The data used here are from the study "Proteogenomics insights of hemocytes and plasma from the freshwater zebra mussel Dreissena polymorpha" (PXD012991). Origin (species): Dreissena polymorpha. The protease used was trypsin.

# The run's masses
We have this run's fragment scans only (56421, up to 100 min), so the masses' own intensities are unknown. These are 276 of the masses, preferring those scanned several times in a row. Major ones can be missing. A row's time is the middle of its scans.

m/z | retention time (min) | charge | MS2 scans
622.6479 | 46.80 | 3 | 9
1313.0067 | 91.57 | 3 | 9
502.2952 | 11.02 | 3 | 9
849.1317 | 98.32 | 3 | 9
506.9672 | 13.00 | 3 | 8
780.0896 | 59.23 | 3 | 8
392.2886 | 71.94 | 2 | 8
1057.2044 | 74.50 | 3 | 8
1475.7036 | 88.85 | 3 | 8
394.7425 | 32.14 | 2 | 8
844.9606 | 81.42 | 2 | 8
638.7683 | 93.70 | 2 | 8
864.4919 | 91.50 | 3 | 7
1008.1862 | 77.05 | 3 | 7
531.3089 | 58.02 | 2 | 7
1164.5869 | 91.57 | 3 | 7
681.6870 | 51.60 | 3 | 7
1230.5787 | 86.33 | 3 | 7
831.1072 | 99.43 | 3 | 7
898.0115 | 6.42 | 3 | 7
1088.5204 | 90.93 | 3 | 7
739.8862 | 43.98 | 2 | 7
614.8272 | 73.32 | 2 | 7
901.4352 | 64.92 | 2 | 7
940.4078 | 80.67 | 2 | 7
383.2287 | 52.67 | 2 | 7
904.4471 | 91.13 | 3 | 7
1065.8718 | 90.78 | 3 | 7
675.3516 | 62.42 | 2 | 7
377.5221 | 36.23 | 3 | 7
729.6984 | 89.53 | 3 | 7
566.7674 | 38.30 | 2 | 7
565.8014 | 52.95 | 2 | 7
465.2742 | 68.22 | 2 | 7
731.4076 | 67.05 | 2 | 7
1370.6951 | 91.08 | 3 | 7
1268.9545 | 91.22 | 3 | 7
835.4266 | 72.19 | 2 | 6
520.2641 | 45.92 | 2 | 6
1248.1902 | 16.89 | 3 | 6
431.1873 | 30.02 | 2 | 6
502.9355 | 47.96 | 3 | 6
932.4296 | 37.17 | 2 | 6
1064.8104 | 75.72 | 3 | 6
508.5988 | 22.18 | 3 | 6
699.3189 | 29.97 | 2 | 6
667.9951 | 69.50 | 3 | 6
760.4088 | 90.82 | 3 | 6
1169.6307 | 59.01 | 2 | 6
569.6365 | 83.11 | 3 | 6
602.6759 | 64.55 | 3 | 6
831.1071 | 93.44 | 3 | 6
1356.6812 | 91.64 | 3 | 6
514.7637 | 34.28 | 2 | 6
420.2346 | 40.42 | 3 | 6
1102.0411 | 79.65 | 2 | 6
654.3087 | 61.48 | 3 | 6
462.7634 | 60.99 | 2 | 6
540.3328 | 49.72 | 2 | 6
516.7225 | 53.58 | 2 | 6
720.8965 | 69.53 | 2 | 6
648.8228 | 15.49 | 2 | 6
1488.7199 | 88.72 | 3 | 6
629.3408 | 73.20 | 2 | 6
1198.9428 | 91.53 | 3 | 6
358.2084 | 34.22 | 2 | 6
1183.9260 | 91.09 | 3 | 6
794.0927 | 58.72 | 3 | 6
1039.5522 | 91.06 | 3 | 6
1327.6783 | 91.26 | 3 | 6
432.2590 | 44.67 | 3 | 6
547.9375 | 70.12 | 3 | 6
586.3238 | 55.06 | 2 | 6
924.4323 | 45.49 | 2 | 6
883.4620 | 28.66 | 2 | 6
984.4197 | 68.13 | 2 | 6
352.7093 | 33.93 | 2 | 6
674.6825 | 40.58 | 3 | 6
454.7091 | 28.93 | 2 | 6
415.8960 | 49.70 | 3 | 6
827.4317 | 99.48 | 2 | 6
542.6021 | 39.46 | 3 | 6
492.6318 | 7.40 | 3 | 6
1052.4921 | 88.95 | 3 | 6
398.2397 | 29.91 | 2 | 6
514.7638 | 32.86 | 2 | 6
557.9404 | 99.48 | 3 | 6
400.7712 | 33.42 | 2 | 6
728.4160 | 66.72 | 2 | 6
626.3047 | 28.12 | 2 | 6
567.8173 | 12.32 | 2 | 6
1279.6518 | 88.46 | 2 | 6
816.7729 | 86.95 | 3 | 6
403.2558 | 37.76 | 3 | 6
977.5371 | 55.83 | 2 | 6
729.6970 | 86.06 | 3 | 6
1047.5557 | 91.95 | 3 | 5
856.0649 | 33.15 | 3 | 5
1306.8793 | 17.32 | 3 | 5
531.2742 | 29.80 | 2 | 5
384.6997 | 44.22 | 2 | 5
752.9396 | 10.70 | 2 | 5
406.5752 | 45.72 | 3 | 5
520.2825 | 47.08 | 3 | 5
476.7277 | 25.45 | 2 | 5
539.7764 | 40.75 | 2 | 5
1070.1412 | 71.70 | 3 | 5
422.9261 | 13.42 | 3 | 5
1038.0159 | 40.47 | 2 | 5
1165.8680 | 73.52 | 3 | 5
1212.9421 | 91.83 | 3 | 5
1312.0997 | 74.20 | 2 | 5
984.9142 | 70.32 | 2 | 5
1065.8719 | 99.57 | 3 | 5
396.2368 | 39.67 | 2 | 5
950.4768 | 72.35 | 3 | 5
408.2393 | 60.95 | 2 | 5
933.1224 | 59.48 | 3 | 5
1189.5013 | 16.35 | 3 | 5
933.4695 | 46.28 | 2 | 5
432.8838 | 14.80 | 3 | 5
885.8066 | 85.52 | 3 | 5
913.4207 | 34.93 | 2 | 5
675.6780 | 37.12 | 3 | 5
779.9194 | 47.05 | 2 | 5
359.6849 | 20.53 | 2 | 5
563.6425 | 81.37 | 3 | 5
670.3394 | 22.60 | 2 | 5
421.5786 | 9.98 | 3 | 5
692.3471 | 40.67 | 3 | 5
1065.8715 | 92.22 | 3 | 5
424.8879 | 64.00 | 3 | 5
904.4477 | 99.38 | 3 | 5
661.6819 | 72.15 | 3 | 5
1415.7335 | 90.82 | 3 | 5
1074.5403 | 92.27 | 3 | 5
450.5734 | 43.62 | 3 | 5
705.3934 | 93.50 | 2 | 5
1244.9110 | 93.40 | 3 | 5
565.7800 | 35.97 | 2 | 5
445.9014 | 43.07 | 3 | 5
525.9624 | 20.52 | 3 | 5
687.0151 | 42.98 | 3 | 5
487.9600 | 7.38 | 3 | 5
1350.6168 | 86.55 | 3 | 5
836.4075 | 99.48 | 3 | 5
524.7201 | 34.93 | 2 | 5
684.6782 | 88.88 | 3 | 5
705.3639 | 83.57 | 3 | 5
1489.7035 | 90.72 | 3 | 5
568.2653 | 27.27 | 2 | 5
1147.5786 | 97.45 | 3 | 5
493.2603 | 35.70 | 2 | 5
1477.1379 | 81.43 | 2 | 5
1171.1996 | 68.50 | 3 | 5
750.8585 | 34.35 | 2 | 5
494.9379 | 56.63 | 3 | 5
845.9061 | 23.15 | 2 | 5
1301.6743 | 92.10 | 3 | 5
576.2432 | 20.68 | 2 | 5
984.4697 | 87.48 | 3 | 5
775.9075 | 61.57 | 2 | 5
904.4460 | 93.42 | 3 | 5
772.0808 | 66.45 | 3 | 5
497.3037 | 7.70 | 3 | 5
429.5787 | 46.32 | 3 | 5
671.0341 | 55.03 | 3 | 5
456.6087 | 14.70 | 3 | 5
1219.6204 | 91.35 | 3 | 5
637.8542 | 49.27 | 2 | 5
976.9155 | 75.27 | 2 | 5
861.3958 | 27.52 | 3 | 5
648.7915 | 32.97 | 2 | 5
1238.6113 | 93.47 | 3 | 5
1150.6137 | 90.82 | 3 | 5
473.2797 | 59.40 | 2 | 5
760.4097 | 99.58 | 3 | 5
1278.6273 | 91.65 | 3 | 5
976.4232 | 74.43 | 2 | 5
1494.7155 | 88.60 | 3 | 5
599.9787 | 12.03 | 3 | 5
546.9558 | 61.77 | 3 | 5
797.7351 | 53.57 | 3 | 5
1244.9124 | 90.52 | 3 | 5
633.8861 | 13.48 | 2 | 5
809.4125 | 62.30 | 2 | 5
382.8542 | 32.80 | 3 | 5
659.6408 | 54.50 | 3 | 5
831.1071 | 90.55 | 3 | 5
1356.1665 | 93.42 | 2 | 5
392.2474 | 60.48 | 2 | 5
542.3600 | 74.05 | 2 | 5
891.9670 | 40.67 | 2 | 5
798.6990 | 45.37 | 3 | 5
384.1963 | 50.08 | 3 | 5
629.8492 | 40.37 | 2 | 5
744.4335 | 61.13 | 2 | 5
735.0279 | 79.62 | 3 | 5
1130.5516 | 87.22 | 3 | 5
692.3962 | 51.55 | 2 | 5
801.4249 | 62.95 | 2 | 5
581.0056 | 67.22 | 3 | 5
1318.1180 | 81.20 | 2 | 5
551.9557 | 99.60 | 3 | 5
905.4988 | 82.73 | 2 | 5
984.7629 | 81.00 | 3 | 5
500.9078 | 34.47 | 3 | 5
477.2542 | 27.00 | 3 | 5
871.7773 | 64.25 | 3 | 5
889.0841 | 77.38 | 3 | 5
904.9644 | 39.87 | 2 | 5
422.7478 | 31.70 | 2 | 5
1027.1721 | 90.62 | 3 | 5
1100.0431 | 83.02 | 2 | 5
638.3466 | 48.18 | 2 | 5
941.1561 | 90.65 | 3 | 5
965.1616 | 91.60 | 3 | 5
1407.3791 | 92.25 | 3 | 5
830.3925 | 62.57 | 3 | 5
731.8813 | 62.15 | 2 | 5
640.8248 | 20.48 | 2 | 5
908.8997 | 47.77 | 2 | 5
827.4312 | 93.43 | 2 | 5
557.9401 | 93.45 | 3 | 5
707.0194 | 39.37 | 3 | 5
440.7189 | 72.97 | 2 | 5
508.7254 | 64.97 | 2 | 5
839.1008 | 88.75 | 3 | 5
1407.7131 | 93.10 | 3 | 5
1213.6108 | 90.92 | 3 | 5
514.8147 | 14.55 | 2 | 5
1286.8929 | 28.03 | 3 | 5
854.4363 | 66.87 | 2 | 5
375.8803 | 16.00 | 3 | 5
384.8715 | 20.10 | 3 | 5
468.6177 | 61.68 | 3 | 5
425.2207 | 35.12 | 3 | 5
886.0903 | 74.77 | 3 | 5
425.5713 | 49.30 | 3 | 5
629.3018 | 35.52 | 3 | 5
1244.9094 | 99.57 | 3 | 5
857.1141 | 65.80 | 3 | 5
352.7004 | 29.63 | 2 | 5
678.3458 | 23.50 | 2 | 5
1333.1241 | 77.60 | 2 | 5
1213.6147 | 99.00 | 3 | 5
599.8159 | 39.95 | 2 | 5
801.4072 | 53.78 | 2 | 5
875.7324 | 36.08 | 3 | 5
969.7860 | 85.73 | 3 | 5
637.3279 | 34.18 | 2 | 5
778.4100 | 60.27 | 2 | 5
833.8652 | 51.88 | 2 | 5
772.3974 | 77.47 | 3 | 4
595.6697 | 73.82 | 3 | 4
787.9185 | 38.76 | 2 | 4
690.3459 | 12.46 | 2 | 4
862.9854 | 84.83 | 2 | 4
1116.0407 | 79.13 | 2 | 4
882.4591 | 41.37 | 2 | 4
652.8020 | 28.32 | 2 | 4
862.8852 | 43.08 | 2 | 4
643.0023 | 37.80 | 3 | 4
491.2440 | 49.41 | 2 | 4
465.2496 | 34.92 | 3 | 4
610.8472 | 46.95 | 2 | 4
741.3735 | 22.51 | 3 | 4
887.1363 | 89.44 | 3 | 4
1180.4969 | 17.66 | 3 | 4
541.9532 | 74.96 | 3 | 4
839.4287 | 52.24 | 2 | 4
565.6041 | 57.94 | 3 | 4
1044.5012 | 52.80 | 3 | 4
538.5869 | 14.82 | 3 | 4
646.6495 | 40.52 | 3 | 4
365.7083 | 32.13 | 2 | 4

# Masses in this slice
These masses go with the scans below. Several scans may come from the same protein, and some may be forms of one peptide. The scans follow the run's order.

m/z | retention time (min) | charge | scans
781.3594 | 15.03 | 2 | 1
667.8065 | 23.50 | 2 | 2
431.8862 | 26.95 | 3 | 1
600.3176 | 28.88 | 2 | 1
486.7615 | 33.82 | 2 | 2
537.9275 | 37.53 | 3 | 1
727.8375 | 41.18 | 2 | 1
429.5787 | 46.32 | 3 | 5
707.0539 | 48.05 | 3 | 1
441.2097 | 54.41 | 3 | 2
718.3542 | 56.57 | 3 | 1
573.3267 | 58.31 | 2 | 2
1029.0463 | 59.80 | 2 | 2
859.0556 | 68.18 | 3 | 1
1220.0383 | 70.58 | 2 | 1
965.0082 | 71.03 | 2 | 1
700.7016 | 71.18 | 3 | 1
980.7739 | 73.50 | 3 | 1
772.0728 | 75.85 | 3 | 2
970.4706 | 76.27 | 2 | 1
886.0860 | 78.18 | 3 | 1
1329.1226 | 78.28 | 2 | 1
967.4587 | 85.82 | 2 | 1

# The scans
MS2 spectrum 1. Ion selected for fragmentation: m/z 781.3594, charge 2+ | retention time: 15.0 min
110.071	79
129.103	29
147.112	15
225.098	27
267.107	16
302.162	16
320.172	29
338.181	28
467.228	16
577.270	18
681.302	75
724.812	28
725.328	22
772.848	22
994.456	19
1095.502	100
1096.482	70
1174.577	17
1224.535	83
Fragment annotation:
Imm-H: 110.071
y1-H2O: 129.103
y1: 147.112
internal SH: 225.098
internal HE: 267.107
b3-H2O: 320.172
b3: 338.181
b4: 467.228
b10++: 577.270
y11++: 681.302
y12++: 724.812
p-NH3++: 772.848
y8: 994.456
y9: 1095.502
b9: 1096.482
y10: 1224.535
Best match: ISHETNEREGMMK
Probability: 99%
Competing matches: none found
Source protein: Formin-binding protein 1-like (DPMN_154553, A0A9D4FR11)

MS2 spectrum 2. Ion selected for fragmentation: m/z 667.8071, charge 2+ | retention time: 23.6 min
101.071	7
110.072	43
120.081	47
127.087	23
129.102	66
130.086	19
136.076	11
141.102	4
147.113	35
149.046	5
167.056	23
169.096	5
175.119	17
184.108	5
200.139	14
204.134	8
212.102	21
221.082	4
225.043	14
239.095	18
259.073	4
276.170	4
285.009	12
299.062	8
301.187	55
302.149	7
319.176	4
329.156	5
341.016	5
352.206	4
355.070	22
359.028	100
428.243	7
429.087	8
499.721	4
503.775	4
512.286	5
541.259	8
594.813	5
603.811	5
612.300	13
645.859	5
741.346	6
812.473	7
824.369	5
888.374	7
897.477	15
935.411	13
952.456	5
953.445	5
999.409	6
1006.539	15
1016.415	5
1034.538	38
Fragment annotation: -
Best match: unidentified

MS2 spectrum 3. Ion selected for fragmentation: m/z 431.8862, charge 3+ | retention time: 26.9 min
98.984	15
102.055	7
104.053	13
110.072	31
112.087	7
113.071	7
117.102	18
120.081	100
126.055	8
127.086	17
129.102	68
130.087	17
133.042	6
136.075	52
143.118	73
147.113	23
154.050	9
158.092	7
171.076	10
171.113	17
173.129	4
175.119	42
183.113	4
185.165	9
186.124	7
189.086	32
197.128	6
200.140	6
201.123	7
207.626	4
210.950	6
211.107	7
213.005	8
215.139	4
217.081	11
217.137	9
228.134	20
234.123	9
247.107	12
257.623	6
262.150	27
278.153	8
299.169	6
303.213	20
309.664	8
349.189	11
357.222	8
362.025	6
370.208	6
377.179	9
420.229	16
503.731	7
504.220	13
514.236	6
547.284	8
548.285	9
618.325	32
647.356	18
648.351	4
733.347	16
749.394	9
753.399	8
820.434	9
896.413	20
Fragment annotation:
Imm-E: 102.055
Imm-R-NH3: 112.087
Imm-Y: 136.075
a2: 143.118
y1-NH3: 158.092
b2: 171.113
y1: 175.119
y3-H2O++: 207.626
y2: 303.213
y5++: 309.664
y8-H2O++: 503.731
y8-NH3++: 504.220
y4: 547.284
y5: 618.325
y6: 733.347
y7: 896.413
Best match: GIVQYDADEKR
Probability: 99%
Competing matches: none found
Source protein: Exocyst complex component Sec8 (DPMN_167707, A0A9D4F515)

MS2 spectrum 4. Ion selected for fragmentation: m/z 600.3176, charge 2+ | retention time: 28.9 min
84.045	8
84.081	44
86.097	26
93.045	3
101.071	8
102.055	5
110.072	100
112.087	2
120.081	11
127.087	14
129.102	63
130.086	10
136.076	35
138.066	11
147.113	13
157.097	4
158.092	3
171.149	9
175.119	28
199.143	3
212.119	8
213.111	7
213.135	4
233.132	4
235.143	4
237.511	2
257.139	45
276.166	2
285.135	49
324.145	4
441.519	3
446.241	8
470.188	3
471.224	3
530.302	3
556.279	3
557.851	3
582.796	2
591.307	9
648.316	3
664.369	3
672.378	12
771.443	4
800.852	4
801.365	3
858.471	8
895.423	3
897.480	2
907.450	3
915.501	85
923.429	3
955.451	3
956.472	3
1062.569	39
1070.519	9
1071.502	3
Fragment annotation:
Imm-Q-NH3: 84.045
Imm-L/I: 86.097
Imm-Q: 101.071
Imm-H: 110.072
Imm-R-NH3: 112.087
Imm-F: 120.081
y1-NH3: 158.092
y1: 175.119
a2: 257.139
b2: 285.135
b3-H2O: 324.145
y4: 530.302
p-H2O++: 591.307
y6: 672.378
y7: 771.443
y8: 858.471
y9: 915.501
y10: 1062.569
Best match: HFGSVAANQIR
Probability: 99%
Competing matches: none found
Source protein: FAS-associated factor 1 (DPMN_084905, A0A9D4BJT8)

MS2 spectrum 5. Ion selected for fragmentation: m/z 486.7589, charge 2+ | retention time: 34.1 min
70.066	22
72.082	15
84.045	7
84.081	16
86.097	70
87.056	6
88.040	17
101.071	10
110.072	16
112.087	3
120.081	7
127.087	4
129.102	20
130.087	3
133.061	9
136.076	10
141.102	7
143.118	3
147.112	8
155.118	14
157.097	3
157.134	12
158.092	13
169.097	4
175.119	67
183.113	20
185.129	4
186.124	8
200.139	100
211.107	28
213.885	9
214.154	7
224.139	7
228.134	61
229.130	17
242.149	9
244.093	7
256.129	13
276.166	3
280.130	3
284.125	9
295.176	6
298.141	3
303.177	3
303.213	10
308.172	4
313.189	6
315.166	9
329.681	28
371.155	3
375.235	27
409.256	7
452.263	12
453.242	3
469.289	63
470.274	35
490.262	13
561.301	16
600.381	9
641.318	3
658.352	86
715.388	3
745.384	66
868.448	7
Fragment annotation:
Imm-P: 70.066
Imm-V: 72.082
Imm-L/I: 86.097
a1: 87.056
Imm-D: 88.040
Imm-R-NH3: 112.087
internal PA-CO: 141.102
y1-NH3: 158.092
internal PA: 169.097
y1: 175.119
a2: 200.139
b2-NH3: 211.107
b2: 228.134
internal SPA: 256.129
y2: 276.166
internal PAD: 284.125
b3-NH3: 298.141
b3: 315.166
y6++: 329.681
internal SPAD: 371.155
y3: 375.235
y4: 490.262
y5: 561.301
y6: 658.352
y7: 745.384
Best match: NLSPADVTR
Probability: 99%
Competing matches: none found
Source protein: Formin-binding protein 1-like (DPMN_154553, A0A9D4FR11)

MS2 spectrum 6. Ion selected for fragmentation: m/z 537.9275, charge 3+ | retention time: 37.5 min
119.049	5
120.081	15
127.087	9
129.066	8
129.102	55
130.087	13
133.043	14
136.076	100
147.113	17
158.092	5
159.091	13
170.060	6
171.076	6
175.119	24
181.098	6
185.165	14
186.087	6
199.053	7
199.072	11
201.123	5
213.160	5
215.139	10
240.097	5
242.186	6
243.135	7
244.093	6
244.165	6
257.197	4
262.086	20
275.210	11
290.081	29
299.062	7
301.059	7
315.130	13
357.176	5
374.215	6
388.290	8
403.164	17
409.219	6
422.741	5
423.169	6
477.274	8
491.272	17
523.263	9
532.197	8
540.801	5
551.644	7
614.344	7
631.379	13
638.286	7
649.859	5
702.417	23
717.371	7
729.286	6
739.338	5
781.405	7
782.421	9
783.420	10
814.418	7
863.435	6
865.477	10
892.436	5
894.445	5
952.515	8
Fragment annotation:
y1-H2O: 129.102
y1-NH3: 130.087
a1: 133.043
Imm-Y: 136.076
y1: 147.113
internal AN-CO: 158.092
internal AN: 186.087
internal EI-CO: 215.139
internal LK: 242.186
internal EI: 243.135
internal NE: 244.093
y2-H2O: 257.197
a2: 262.086
y2: 275.210
b2: 290.081
internal ANE: 315.130
internal NEL: 357.176
y3: 388.290
b3: 403.164
y5-NH3: 614.344
y5: 631.379
y6: 702.417
y12-H2O++: 717.371
b6-H2O: 729.286
y7: 865.477
y8: 952.515
Best match: C[+57.0215]EIEQSYANELKK
Probability: 99%
Competing matches: none found
Source protein: Formin-binding protein 1-like (DPMN_154553, A0A9D4FR11)

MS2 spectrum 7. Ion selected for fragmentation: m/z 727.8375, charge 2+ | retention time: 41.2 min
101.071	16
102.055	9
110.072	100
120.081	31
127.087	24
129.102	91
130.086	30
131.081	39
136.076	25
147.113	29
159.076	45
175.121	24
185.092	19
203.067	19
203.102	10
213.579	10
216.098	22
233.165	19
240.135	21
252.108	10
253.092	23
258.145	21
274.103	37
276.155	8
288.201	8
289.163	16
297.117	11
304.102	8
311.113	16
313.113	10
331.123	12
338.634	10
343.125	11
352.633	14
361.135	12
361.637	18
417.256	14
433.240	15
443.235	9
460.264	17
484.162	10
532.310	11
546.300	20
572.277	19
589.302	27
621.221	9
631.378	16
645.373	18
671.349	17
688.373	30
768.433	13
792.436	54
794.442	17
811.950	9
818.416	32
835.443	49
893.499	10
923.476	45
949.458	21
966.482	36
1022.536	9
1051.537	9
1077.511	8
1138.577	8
Fragment annotation:
Imm-Q: 101.071
Imm-E: 102.055
Imm-F: 120.081
a2: 131.081
b2: 159.076
y1: 175.121
b3: 274.103
y2: 289.163
internal DSQ-H2O: 313.113
internal DSQ: 331.123
b4-H2O: 343.125
b4: 361.135
y3-NH3: 443.235
y3: 460.264
y4-NH3: 572.277
y4: 589.302
y5-NH3: 671.349
y5: 688.373
y6-NH3: 818.416
y6: 835.443
y7-NH3: 949.458
y7: 966.482
y8-NH3: 1077.511
Best match: SADSQMFVEK[+43.0058]NR
Probability: 90%
Competing matches: none found
Source protein: Formin-binding protein 1-like (DPMN_154553, A0A9D4FR11)

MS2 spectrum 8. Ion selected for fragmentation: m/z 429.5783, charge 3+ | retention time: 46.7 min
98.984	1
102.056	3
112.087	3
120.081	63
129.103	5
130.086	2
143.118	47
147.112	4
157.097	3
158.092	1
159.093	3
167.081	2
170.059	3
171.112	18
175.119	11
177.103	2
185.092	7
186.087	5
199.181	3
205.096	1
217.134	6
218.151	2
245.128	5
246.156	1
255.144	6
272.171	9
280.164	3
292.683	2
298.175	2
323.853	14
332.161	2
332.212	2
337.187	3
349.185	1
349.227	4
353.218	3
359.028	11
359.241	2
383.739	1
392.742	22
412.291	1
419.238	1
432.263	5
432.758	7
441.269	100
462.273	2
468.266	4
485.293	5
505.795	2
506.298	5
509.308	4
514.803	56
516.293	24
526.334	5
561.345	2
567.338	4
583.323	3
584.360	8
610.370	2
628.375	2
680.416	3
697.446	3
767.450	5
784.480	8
Fragment annotation: -
Best match: none found

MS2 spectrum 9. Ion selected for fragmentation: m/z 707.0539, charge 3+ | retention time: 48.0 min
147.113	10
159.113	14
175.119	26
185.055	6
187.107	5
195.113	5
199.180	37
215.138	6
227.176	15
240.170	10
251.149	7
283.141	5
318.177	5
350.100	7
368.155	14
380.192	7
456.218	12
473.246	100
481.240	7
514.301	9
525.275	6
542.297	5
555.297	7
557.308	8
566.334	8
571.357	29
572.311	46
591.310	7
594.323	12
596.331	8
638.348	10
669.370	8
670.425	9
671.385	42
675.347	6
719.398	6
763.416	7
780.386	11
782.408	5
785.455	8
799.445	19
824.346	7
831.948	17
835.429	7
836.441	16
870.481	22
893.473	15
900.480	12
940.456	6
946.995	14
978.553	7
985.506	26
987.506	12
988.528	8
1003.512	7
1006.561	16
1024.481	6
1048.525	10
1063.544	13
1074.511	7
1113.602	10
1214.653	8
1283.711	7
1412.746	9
Fragment annotation:
y1: 175.119
a2: 199.180
internal LT: 215.138
b2: 227.176
internal HL: 251.149
internal TEH: 368.155
internal EHL: 380.192
y4-NH3: 456.218
y4: 473.246
internal LTEH: 481.240
y10++: 557.308
a5: 566.334
y5: 572.311
b5: 594.323
y6: 671.385
y14++: 763.416
y7-NH3: 782.408
y7: 799.445
y15++: 831.948
b7: 836.441
y8: 870.481
b8: 893.473
y17++: 946.995
y9: 985.506
b9: 1006.561
y10: 1113.602
y12: 1283.711
y13: 1412.746
Best match: ILTEHLEGIKDAQVVPSNR
Probability: 99%
Competing matches: none found
Source protein: Speckle targeted PIP5K1A-regulated poly(A) polymerase (DPMN_106336, A0A9D4K4Y5)

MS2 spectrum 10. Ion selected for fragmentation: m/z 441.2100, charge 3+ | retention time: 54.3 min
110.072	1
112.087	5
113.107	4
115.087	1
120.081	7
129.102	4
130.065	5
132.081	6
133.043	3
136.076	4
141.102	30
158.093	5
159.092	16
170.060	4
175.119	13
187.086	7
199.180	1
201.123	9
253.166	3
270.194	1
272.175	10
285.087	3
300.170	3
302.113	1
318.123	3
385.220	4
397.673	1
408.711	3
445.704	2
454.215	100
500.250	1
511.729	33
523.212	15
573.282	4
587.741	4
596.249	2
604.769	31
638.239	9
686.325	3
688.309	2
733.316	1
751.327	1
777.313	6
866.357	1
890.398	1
Fragment annotation:
Imm-R-NH3: 112.087
Imm-C(cam): 133.043
y1-NH3: 158.093
Imm-W: 159.092
y1: 175.119
internal IR: 270.194
a2: 272.175
b2: 300.170
internal WD: 302.113
y2-NH3: 318.123
internal DIR: 385.220
y6++: 397.673
y7-NH3++: 445.704
y7++: 454.215
internal DIRD: 500.250
y8++: 511.729
y4: 523.212
y9-NH3++: 596.249
y9++: 604.769
y5: 638.239
y6-NH3: 777.313
y7-NH3: 890.398
Best match: LWDIRDGMC[+57.0215]R
Probability: 99%
Competing matches: none found
Source protein: Guanine nucleotide-binding protein subunit beta (DPMN_124226, A0A9D4GV91)

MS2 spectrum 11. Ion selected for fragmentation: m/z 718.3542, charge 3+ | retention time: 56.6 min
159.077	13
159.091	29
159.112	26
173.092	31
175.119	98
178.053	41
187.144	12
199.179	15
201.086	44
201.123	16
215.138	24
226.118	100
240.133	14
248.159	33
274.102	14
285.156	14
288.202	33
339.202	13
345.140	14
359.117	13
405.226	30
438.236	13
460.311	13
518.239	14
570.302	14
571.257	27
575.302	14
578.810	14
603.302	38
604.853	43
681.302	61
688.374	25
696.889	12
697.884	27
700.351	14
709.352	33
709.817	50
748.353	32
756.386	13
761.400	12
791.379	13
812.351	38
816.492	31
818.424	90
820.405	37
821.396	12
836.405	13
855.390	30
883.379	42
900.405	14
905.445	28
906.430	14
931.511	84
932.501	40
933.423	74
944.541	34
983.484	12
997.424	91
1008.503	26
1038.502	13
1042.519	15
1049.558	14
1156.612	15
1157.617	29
Fragment annotation:
b3-H2O++: 201.086
y2: 248.159
internal PQL: 339.202
internal GDAD: 359.117
y4: 460.311
b4: 518.239
y11-NH3++: 570.302
y11++: 578.810
b5: 681.302
y7: 761.400
b6: 812.351
y8: 818.424
b7: 883.379
y9: 931.511
b8-CH4SO: 933.423
b8: 997.424
y11: 1156.612
Best match: M[+15.9949]RDVYMANPQLGDADVLTK
Probability: 99%
Competing matches: none found
Source protein: Formin-binding protein 1-like (DPMN_154553, A0A9D4FR11)

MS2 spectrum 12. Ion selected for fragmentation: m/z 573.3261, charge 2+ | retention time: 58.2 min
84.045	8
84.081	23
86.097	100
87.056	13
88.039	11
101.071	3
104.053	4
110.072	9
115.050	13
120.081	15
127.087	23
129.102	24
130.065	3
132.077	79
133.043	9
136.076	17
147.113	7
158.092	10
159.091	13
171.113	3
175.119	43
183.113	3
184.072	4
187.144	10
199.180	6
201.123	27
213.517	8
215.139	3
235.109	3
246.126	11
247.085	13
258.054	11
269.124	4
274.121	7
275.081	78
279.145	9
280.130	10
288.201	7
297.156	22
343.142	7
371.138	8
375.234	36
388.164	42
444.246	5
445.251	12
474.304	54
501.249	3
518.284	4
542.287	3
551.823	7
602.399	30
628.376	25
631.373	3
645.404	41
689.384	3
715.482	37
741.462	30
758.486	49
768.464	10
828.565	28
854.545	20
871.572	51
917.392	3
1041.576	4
Fragment annotation: -
Best match: none found

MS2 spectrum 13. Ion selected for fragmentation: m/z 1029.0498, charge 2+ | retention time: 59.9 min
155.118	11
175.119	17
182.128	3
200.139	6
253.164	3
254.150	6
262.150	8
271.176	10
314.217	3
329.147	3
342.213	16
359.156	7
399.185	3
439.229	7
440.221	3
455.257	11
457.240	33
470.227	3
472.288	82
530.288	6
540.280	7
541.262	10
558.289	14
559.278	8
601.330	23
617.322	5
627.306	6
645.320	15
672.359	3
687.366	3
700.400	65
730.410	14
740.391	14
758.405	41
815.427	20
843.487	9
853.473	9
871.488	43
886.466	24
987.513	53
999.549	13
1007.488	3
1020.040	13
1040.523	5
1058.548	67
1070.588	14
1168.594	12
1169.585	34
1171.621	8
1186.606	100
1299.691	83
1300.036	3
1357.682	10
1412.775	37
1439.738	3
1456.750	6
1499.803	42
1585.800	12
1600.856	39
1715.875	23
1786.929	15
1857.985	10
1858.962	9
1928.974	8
Fragment annotation:
y1: 175.119
b2-H2O: 182.128
b2: 200.139
b3-H2O: 253.164
b3-NH3: 254.150
y2: 262.150
b3: 271.176
a4: 314.217
internal AAAD: 329.147
b4: 342.213
internal AADT: 359.156
b5-H2O: 439.229
y4-NH3: 455.257
b5: 457.240
y4: 472.288
b6-H2O: 540.280
b6-NH3: 541.262
b6: 558.289
y5: 601.330
a7: 617.322
b7-H2O: 627.306
b7: 645.320
y6: 700.400
a8: 730.410
b8-H2O: 740.391
b8: 758.405
y7: 815.427
b9-H2O: 853.473
b9: 871.488
y8: 886.466
y9: 987.513
b10: 999.549
p-H2O++: 1020.040
y10: 1058.548
b11: 1070.588
y11-H2O: 1168.594
y11-NH3: 1169.585
b12: 1171.621
y11: 1186.606
y12: 1299.691
b14: 1357.682
y13: 1412.775
b15-NH3: 1439.738
b15: 1456.750
y14: 1499.803
b16: 1585.800
y15: 1600.856
y16: 1715.875
y17: 1786.929
y19: 1928.974
Best match: KAAADTSLIQATADVEPLSR
Probability: 99%
Competing matches: none found
Source protein: Guanine nucleotide-binding protein subunit beta (DPMN_124226, A0A9D4GV91)

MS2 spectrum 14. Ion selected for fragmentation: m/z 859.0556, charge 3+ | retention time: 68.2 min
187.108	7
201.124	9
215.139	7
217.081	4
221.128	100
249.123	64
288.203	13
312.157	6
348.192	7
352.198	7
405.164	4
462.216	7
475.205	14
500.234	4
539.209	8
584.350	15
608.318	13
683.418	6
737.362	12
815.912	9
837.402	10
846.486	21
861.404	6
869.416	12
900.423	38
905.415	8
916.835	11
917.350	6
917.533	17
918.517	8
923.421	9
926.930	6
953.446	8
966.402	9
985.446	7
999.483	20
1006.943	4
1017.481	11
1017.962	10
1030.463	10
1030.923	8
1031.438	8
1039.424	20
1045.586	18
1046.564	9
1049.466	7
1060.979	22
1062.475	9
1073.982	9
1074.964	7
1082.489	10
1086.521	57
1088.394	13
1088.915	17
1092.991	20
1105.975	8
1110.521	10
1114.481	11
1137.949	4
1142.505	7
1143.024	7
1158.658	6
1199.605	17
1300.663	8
Fragment annotation:
a2: 221.128
b2: 249.123
b3: 348.192
y7++: 462.216
y4: 539.209
y14++: 869.416
y7-H2O: 905.415
y7: 923.421
y15++: 926.930
y16++: 1006.943
y19-CH4SO++: 1082.489
y19-NH3++: 1105.975
y19++: 1114.481
Best match: TFVSGAC[+57.0215]DASAK[+43.0058]LWDIRDGM[+15.9949]C[+57.0215]R
Probability: 30%
Competing matches: none of these, probability 70%
Source protein: Guanine nucleotide-binding protein subunit beta (DPMN_124226, A0A9D4GV91), if the peptide is right

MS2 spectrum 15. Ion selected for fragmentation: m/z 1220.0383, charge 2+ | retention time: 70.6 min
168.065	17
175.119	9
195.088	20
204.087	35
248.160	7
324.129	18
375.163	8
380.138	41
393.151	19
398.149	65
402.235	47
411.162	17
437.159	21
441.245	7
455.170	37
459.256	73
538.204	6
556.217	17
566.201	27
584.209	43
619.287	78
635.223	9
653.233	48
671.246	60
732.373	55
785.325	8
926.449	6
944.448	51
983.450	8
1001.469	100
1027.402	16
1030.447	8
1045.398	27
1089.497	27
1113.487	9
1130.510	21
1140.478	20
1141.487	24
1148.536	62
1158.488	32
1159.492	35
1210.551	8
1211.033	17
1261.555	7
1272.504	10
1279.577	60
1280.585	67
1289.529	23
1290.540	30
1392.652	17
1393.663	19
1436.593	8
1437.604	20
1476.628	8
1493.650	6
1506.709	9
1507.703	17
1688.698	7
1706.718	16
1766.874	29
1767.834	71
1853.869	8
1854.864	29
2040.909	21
Fragment annotation: -
Best match: unidentified

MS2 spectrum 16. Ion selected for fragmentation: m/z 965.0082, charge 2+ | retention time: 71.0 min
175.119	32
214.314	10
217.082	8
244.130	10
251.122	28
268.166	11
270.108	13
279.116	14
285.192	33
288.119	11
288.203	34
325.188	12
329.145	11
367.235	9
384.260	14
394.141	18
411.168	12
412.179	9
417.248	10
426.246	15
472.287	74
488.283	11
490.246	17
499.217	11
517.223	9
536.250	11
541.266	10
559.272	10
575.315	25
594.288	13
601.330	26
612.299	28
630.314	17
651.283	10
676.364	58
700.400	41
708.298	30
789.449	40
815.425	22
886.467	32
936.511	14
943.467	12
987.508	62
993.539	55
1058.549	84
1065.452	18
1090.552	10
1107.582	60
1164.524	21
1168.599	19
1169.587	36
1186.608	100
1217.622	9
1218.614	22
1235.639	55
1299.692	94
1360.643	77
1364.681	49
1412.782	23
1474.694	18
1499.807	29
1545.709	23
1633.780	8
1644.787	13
Against scan 13, the neutral mass is about 128.08 Da lighter. Shared peaks include scan 13's y7, y8, y9, y10, y11, y12, y13 and y14. Moved by the same mass: that scan's b8 to 630.314 (b7 here).
Fragment annotation:
y1: 175.119
internal DT: 217.082
internal ATA: 244.130
internal ADT-H2O: 270.108
internal ADT: 288.119
b4: 329.145
b5-H2O: 412.179
y4: 472.287
b6-H2O: 499.217
b6: 517.223
y5: 601.330
b7-H2O: 612.299
b7: 630.314
y6: 700.400
y7: 815.425
y8: 886.467
y9: 987.508
y10: 1058.549
y11-H2O: 1168.599
y11-NH3: 1169.587
y11: 1186.608
y12: 1299.692
y13: 1412.782
y14: 1499.807
Best match: AAADTSLIQATADVEPLSR
Probability: 90%
Competing matches: none found
Source protein: Guanine nucleotide-binding protein subunit beta (DPMN_124226, A0A9D4GV91)

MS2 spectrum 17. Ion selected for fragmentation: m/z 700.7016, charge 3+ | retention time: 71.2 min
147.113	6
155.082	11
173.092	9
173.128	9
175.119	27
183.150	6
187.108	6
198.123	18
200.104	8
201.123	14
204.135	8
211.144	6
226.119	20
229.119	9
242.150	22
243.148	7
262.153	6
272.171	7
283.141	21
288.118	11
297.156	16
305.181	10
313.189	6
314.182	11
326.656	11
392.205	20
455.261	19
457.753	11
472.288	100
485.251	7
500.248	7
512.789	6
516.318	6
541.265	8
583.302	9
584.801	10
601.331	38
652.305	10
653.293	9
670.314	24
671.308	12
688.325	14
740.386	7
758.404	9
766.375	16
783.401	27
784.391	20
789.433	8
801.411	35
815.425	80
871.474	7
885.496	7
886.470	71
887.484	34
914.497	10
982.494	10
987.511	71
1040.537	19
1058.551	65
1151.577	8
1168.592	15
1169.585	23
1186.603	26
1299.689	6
Compared with scan 13, this peptide measures about 43.00 Da heavier. Shared peaks include that scan's y4, y5, y7, y8, y9, y10, y11 and y12. Shifted by that mass: that scan's b3 to 314.182, b5 to 500.248, b7 to 688.325, b8 to 801.411, b9 to 914.497.
Fragment annotation:
internal AT-H2O: 155.082
internal AT: 173.092
internal SL-CO: 173.128
y1: 175.119
internal PL-CO: 183.150
internal QA: 200.104
internal SL: 201.123
internal PL: 211.144
b2-NH3: 226.119
internal VE: 229.119
internal IQ: 242.150
b2: 243.148
y2: 262.153
internal ADT: 288.118
b3-NH3: 297.156
internal IQA: 313.189
b3: 314.182
b8-H2O++: 392.205
y4-NH3: 455.261
b9++: 457.753
y4: 472.288
y9-H2O++: 485.251
b5: 500.248
y11-H2O++: 584.801
y5: 601.331
b7-H2O: 670.314
b7-NH3: 671.308
b7: 688.325
b8-H2O: 783.401
b8-NH3: 784.391
b8: 801.411
y7: 815.425
y8: 886.470
b9: 914.497
y9: 987.511
y10-H2O: 1040.537
y10: 1058.551
y11-H2O: 1168.592
y11-NH3: 1169.585
y11: 1186.603
y12: 1299.689
Best match: [+43.0058]-KAAADTSLIQATADVEPLSR
Probability: 65%
Competing matches: K[+43.0058]AAADTSLIQATADVEPLSR, probability 25%
The peaks do not settle the modification site.
Source protein: Guanine nucleotide-binding protein subunit beta (DPMN_124226, A0A9D4GV91)

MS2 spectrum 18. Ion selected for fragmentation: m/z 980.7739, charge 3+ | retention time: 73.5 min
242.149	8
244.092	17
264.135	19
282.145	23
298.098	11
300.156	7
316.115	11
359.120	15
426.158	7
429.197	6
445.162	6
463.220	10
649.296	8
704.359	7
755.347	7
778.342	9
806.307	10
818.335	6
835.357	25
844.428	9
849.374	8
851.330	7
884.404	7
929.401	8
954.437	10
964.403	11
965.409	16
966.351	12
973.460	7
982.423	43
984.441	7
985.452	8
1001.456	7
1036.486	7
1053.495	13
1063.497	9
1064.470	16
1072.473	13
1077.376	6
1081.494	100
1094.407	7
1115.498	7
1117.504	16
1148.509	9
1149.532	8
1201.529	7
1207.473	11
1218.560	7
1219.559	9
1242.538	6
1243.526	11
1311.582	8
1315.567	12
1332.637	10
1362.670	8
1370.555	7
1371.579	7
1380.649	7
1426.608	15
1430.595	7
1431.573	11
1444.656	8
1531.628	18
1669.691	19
Fragment annotation:
internal PTT-H2O: 282.145
internal PTT: 300.156
internal EEG: 316.115
internal DQD: 359.120
internal QC[+57.0215]H: 426.158
internal C[+57.0215]HF: 445.162
internal PTTY: 463.220
b5: 649.296
internal PTTYIQ: 704.359
b6: 778.342
b7-NH3: 818.335
b7: 835.357
b15-NH3++: 884.404
y15++: 929.401
a8: 954.437
b8-H2O: 964.403
b8-NH3: 965.409
b8: 982.423
a9: 1053.495
b9-H2O: 1063.497
b9-NH3: 1064.470
y18-NH3++: 1072.473
b9: 1081.494
y20-NH3++: 1201.529
y22-NH3++: 1315.567
b12: 1380.649
Best match: KYNNEEGFVPTTYIQC[+57.0215]HFYDQDAV selected as M+2
Probability: 85%
Competing matches: none of these, probability 15%
Source protein: Formin-binding protein 1-like (DPMN_154553, A0A9D4FR11)

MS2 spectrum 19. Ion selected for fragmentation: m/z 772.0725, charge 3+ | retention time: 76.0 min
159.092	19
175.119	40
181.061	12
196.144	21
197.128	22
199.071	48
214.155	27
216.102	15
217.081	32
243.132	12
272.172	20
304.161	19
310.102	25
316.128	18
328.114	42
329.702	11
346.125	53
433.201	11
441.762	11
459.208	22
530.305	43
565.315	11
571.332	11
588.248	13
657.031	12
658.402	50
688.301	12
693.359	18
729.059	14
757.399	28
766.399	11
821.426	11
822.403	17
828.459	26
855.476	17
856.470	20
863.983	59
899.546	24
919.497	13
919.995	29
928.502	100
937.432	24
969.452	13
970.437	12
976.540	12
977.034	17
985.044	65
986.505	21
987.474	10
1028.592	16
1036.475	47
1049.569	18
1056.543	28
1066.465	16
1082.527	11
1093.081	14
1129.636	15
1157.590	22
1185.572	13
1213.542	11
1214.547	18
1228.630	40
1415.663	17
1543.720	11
Fragment annotation:
y1: 175.119
b2-H2O: 199.071
b2: 217.081
internal EL: 243.132
b3-H2O: 328.114
y5++: 329.702
b3: 346.125
y7-NH3++: 441.762
b4: 459.208
y4: 530.305
y9++: 565.315
b5: 588.248
y16+++: 657.031
y5: 658.402
y18+++: 729.059
p-NH3+++: 766.399
y13++: 828.459
y14-NH3++: 855.476
y14++: 863.983
y7: 899.546
y15-H2O++: 919.497
y15-NH3++: 919.995
y15++: 928.502
y16-NH3++: 976.540
y16-NH3++ isotope: 977.034
y16++: 985.044
y8: 1028.592
y17++: 1049.569
b9: 1056.543
y18++: 1093.081
y9: 1129.636
b10: 1185.572
b12: 1415.663
b13: 1543.720
Best match: [+42.0106]-SSELEALRQETEQLKNQIR
Probability: 99%
Competing matches: none found
Source protein: Guanine nucleotide-binding protein subunit beta (DPMN_124226, A0A9D4GV91)

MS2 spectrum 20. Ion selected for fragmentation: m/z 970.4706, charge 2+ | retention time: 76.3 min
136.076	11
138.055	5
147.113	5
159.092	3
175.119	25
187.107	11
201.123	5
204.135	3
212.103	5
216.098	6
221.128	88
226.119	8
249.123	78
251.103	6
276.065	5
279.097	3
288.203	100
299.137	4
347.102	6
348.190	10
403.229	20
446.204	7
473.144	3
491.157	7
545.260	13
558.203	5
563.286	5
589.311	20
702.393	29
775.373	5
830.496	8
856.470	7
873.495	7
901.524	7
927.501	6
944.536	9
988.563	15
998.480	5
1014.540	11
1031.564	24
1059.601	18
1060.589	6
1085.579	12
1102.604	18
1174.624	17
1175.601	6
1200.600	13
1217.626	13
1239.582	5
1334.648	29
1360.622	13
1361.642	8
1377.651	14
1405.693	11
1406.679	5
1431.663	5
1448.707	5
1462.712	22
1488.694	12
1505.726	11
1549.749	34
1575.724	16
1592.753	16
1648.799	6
Fragment annotation:
Imm-W: 159.092
y1: 175.119
internal VS: 187.107
internal SGA: 216.098
a2: 221.128
b2: 249.123
internal C[+57.0215]D: 276.065
y2: 288.203
internal AC[+57.0215]D: 347.102
b3: 348.190
y3: 403.229
b6: 563.286
y4: 589.311
y5: 702.393
y6-NH3: 856.470
y6: 873.495
y7-NH3: 927.501
y7: 944.536
y8-NH3: 1014.540
y8: 1031.564
y9-NH3: 1085.579
y9: 1102.604
y10-NH3: 1200.600
y10: 1217.626
y11-NH3: 1360.622
y11: 1377.651
y12-NH3: 1431.663
y12: 1448.707
y13-NH3: 1488.694
y13: 1505.726
y14-NH3: 1575.724
y14: 1592.753
Best match: TFVSGAC[+57.0215]DASAK[+43.0058]LWDIR
Probability: 90%
Competing matches: none found
Source protein: Guanine nucleotide-binding protein subunit beta (DPMN_124226, A0A9D4GV91)

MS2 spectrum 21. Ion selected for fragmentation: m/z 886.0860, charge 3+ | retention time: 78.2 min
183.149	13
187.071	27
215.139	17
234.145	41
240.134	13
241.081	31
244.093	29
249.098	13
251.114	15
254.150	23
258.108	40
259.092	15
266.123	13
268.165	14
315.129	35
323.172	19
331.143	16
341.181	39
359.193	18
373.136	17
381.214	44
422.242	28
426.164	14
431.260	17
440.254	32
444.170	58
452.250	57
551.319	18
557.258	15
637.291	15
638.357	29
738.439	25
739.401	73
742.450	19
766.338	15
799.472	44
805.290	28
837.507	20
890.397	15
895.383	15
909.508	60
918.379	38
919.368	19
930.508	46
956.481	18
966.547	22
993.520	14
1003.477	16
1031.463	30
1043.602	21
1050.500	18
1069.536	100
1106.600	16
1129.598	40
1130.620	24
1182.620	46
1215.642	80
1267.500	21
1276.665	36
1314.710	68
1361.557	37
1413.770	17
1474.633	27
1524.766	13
Fragment annotation:
b2: 187.071
y2: 234.145
b3: 315.129
internal IC[+57.0215]G: 331.143
internal DQE: 373.136
y3: 381.214
b4-H2O: 426.164
b4: 444.170
y4: 452.250
y5: 551.319
b5: 557.258
y6: 638.357
y7: 739.401
y9: 909.508
y17++: 956.481
y19++: 1050.500
y10: 1069.536
y11: 1182.620
b12: 1361.557
b13: 1474.633
y14: 1524.766
Best match: ADQEIGMYSHDNIIC[+57.0215]GITSVAFSK
Probability: 99%
Competing matches: none found
Source protein: Guanine nucleotide-binding protein subunit beta (DPMN_124226, A0A9D4GV91)
Likely co-fragmented peptide: ATVSVVGDIMGPTLGNLK, charge 2, m/z 886.49; its peaks: b4 359.193, y4 431.260, y7 742.450, y8 799.472, y9 930.508, y12 1215.642, y13 1314.710

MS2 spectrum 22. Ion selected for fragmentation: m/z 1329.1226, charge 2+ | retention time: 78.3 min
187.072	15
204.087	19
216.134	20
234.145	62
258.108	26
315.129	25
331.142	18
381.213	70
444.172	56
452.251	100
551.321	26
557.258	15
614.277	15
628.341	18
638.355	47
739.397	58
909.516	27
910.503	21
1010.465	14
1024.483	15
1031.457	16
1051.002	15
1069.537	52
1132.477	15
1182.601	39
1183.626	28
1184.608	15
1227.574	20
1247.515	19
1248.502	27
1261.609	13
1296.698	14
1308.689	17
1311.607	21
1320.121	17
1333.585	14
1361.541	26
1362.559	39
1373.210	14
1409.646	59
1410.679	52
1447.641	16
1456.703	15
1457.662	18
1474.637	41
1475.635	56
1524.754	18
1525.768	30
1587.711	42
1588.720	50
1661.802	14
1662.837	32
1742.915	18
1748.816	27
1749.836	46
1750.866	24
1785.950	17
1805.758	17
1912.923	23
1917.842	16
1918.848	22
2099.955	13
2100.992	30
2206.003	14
Fragment annotation: -
Best match: none found

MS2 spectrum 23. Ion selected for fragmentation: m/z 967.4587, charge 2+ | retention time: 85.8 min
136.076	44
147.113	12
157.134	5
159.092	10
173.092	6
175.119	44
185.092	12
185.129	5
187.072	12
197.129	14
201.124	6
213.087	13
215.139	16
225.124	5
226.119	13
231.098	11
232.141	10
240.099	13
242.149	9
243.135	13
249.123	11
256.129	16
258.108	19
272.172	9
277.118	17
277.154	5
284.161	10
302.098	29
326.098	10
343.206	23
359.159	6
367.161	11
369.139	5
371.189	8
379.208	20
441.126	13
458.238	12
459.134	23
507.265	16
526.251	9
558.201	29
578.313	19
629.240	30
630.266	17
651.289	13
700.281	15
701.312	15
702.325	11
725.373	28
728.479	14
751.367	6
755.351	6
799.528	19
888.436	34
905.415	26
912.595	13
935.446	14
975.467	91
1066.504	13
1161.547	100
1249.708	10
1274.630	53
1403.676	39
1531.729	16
Fragment annotation:
Imm-Y: 136.076
Imm-W: 159.092
b2: 173.092
y1: 175.119
internal TE-H2O: 213.087
internal EL-CO: 215.139
internal EL-H2O: 225.124
internal TE: 231.098
y2: 232.141
internal EQ-H2O: 240.099
internal EL: 243.135
b3-H2O: 256.129
internal EQ: 258.108
internal QEL: 371.189
y3: 379.208
y4: 507.265
y6: 725.373
b7-H2O: 755.351
y7: 888.436
y8: 975.467
y9: 1161.547
y10: 1274.630
y11: 1403.676
y12: 1531.729
Best match: ATTEQELWSYFAQFGR
Probability: 99%
Competing matches: none found
Source protein: Speckle targeted PIP5K1A-regulated poly(A) polymerase (DPMN_106336, A0A9D4K4Y5)

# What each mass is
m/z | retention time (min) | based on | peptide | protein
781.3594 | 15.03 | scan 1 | ISHETNEREGMMK | Formin-binding protein 1-like (A0A9D4FR11)
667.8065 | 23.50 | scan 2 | unknown | -
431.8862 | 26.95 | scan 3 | GIVQYDADEKR | Exocyst complex component Sec8 (A0A9D4F515)
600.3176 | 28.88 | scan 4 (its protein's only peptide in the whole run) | HFGSVAANQIR | FAS-associated factor 1 (A0A9D4BJT8) (rests on one peptide)
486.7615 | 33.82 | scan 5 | NLSPADVTR | Formin-binding protein 1-like (A0A9D4FR11)
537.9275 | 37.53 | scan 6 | C[+57.0215]EIEQSYANELKK | Formin-binding protein 1-like (A0A9D4FR11)
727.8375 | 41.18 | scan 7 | SADSQMFVEK[+43.0058]NR | Formin-binding protein 1-like (A0A9D4FR11)
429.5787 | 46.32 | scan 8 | unknown | -
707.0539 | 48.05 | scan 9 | ILTEHLEGIKDAQVVPSNR | Speckle targeted PIP5K1A-regulated poly(A) polymerase (A0A9D4K4Y5)
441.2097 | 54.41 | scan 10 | LWDIRDGMC[+57.0215]R | Guanine nucleotide-binding protein subunit beta (A0A9D4GV91)
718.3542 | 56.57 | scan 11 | M[+15.9949]RDVYMANPQLGDADVLTK | Formin-binding protein 1-like (A0A9D4FR11)
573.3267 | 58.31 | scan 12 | unknown | -
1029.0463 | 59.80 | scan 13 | KAAADTSLIQATADVEPLSR | Guanine nucleotide-binding protein subunit beta (A0A9D4GV91)
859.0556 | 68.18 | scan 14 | TFVSGAC[+57.0215]DASAK[+43.0058]LWDIRDGM[+15.9949]C[+57.0215]R (only a guess) | Guanine nucleotide-binding protein subunit beta (A0A9D4GV91), if the peptide is right
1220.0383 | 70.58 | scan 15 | unknown | -
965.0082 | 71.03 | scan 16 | AAADTSLIQATADVEPLSR | Guanine nucleotide-binding protein subunit beta (A0A9D4GV91)
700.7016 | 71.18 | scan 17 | [+43.0058]-KAAADTSLIQATADVEPLSR (site uncertain) | Guanine nucleotide-binding protein subunit beta (A0A9D4GV91)
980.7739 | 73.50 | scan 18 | KYNNEEGFVPTTYIQC[+57.0215]HFYDQDAV selected as M+2 | Formin-binding protein 1-like (A0A9D4FR11)
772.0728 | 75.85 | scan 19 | [+42.0106]-SSELEALRQETEQLKNQIR | Guanine nucleotide-binding protein subunit beta (A0A9D4GV91)
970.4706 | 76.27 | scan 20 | TFVSGAC[+57.0215]DASAK[+43.0058]LWDIR | Guanine nucleotide-binding protein subunit beta (A0A9D4GV91)
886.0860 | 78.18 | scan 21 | ADQEIGMYSHDNIIC[+57.0215]GITSVAFSK | Guanine nucleotide-binding protein subunit beta (A0A9D4GV91)
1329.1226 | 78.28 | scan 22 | unknown | -
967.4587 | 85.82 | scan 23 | ATTEQELWSYFAQFGR | Speckle targeted PIP5K1A-regulated poly(A) polymerase (A0A9D4K4Y5)

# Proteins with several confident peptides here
- Scans 1, 5, 6, 7, 11 and 18: 6 peptides of Formin-binding protein 1-like (DPMN_154553, A0A9D4FR11). These scans cover residues 36-48, 260-271, 299-307, 385-416 and 555-578 of its 578 residues.
- Scans 9 and 23: 2 peptides of Speckle targeted PIP5K1A-regulated poly(A) polymerase (DPMN_106336, A0A9D4K4Y5). These scans cover residues 57-72 and 341-359 of its 606 residues.
- Scans 10, 13, 16, 17, 19, 20 and 21: 6 peptides of Guanine nucleotide-binding protein subunit beta (DPMN_124226, A0A9D4GV91). These scans cover residues 2-20, 24-43, 199-220 and 258-281 of its 341 residues. Scan 14 may belong here too.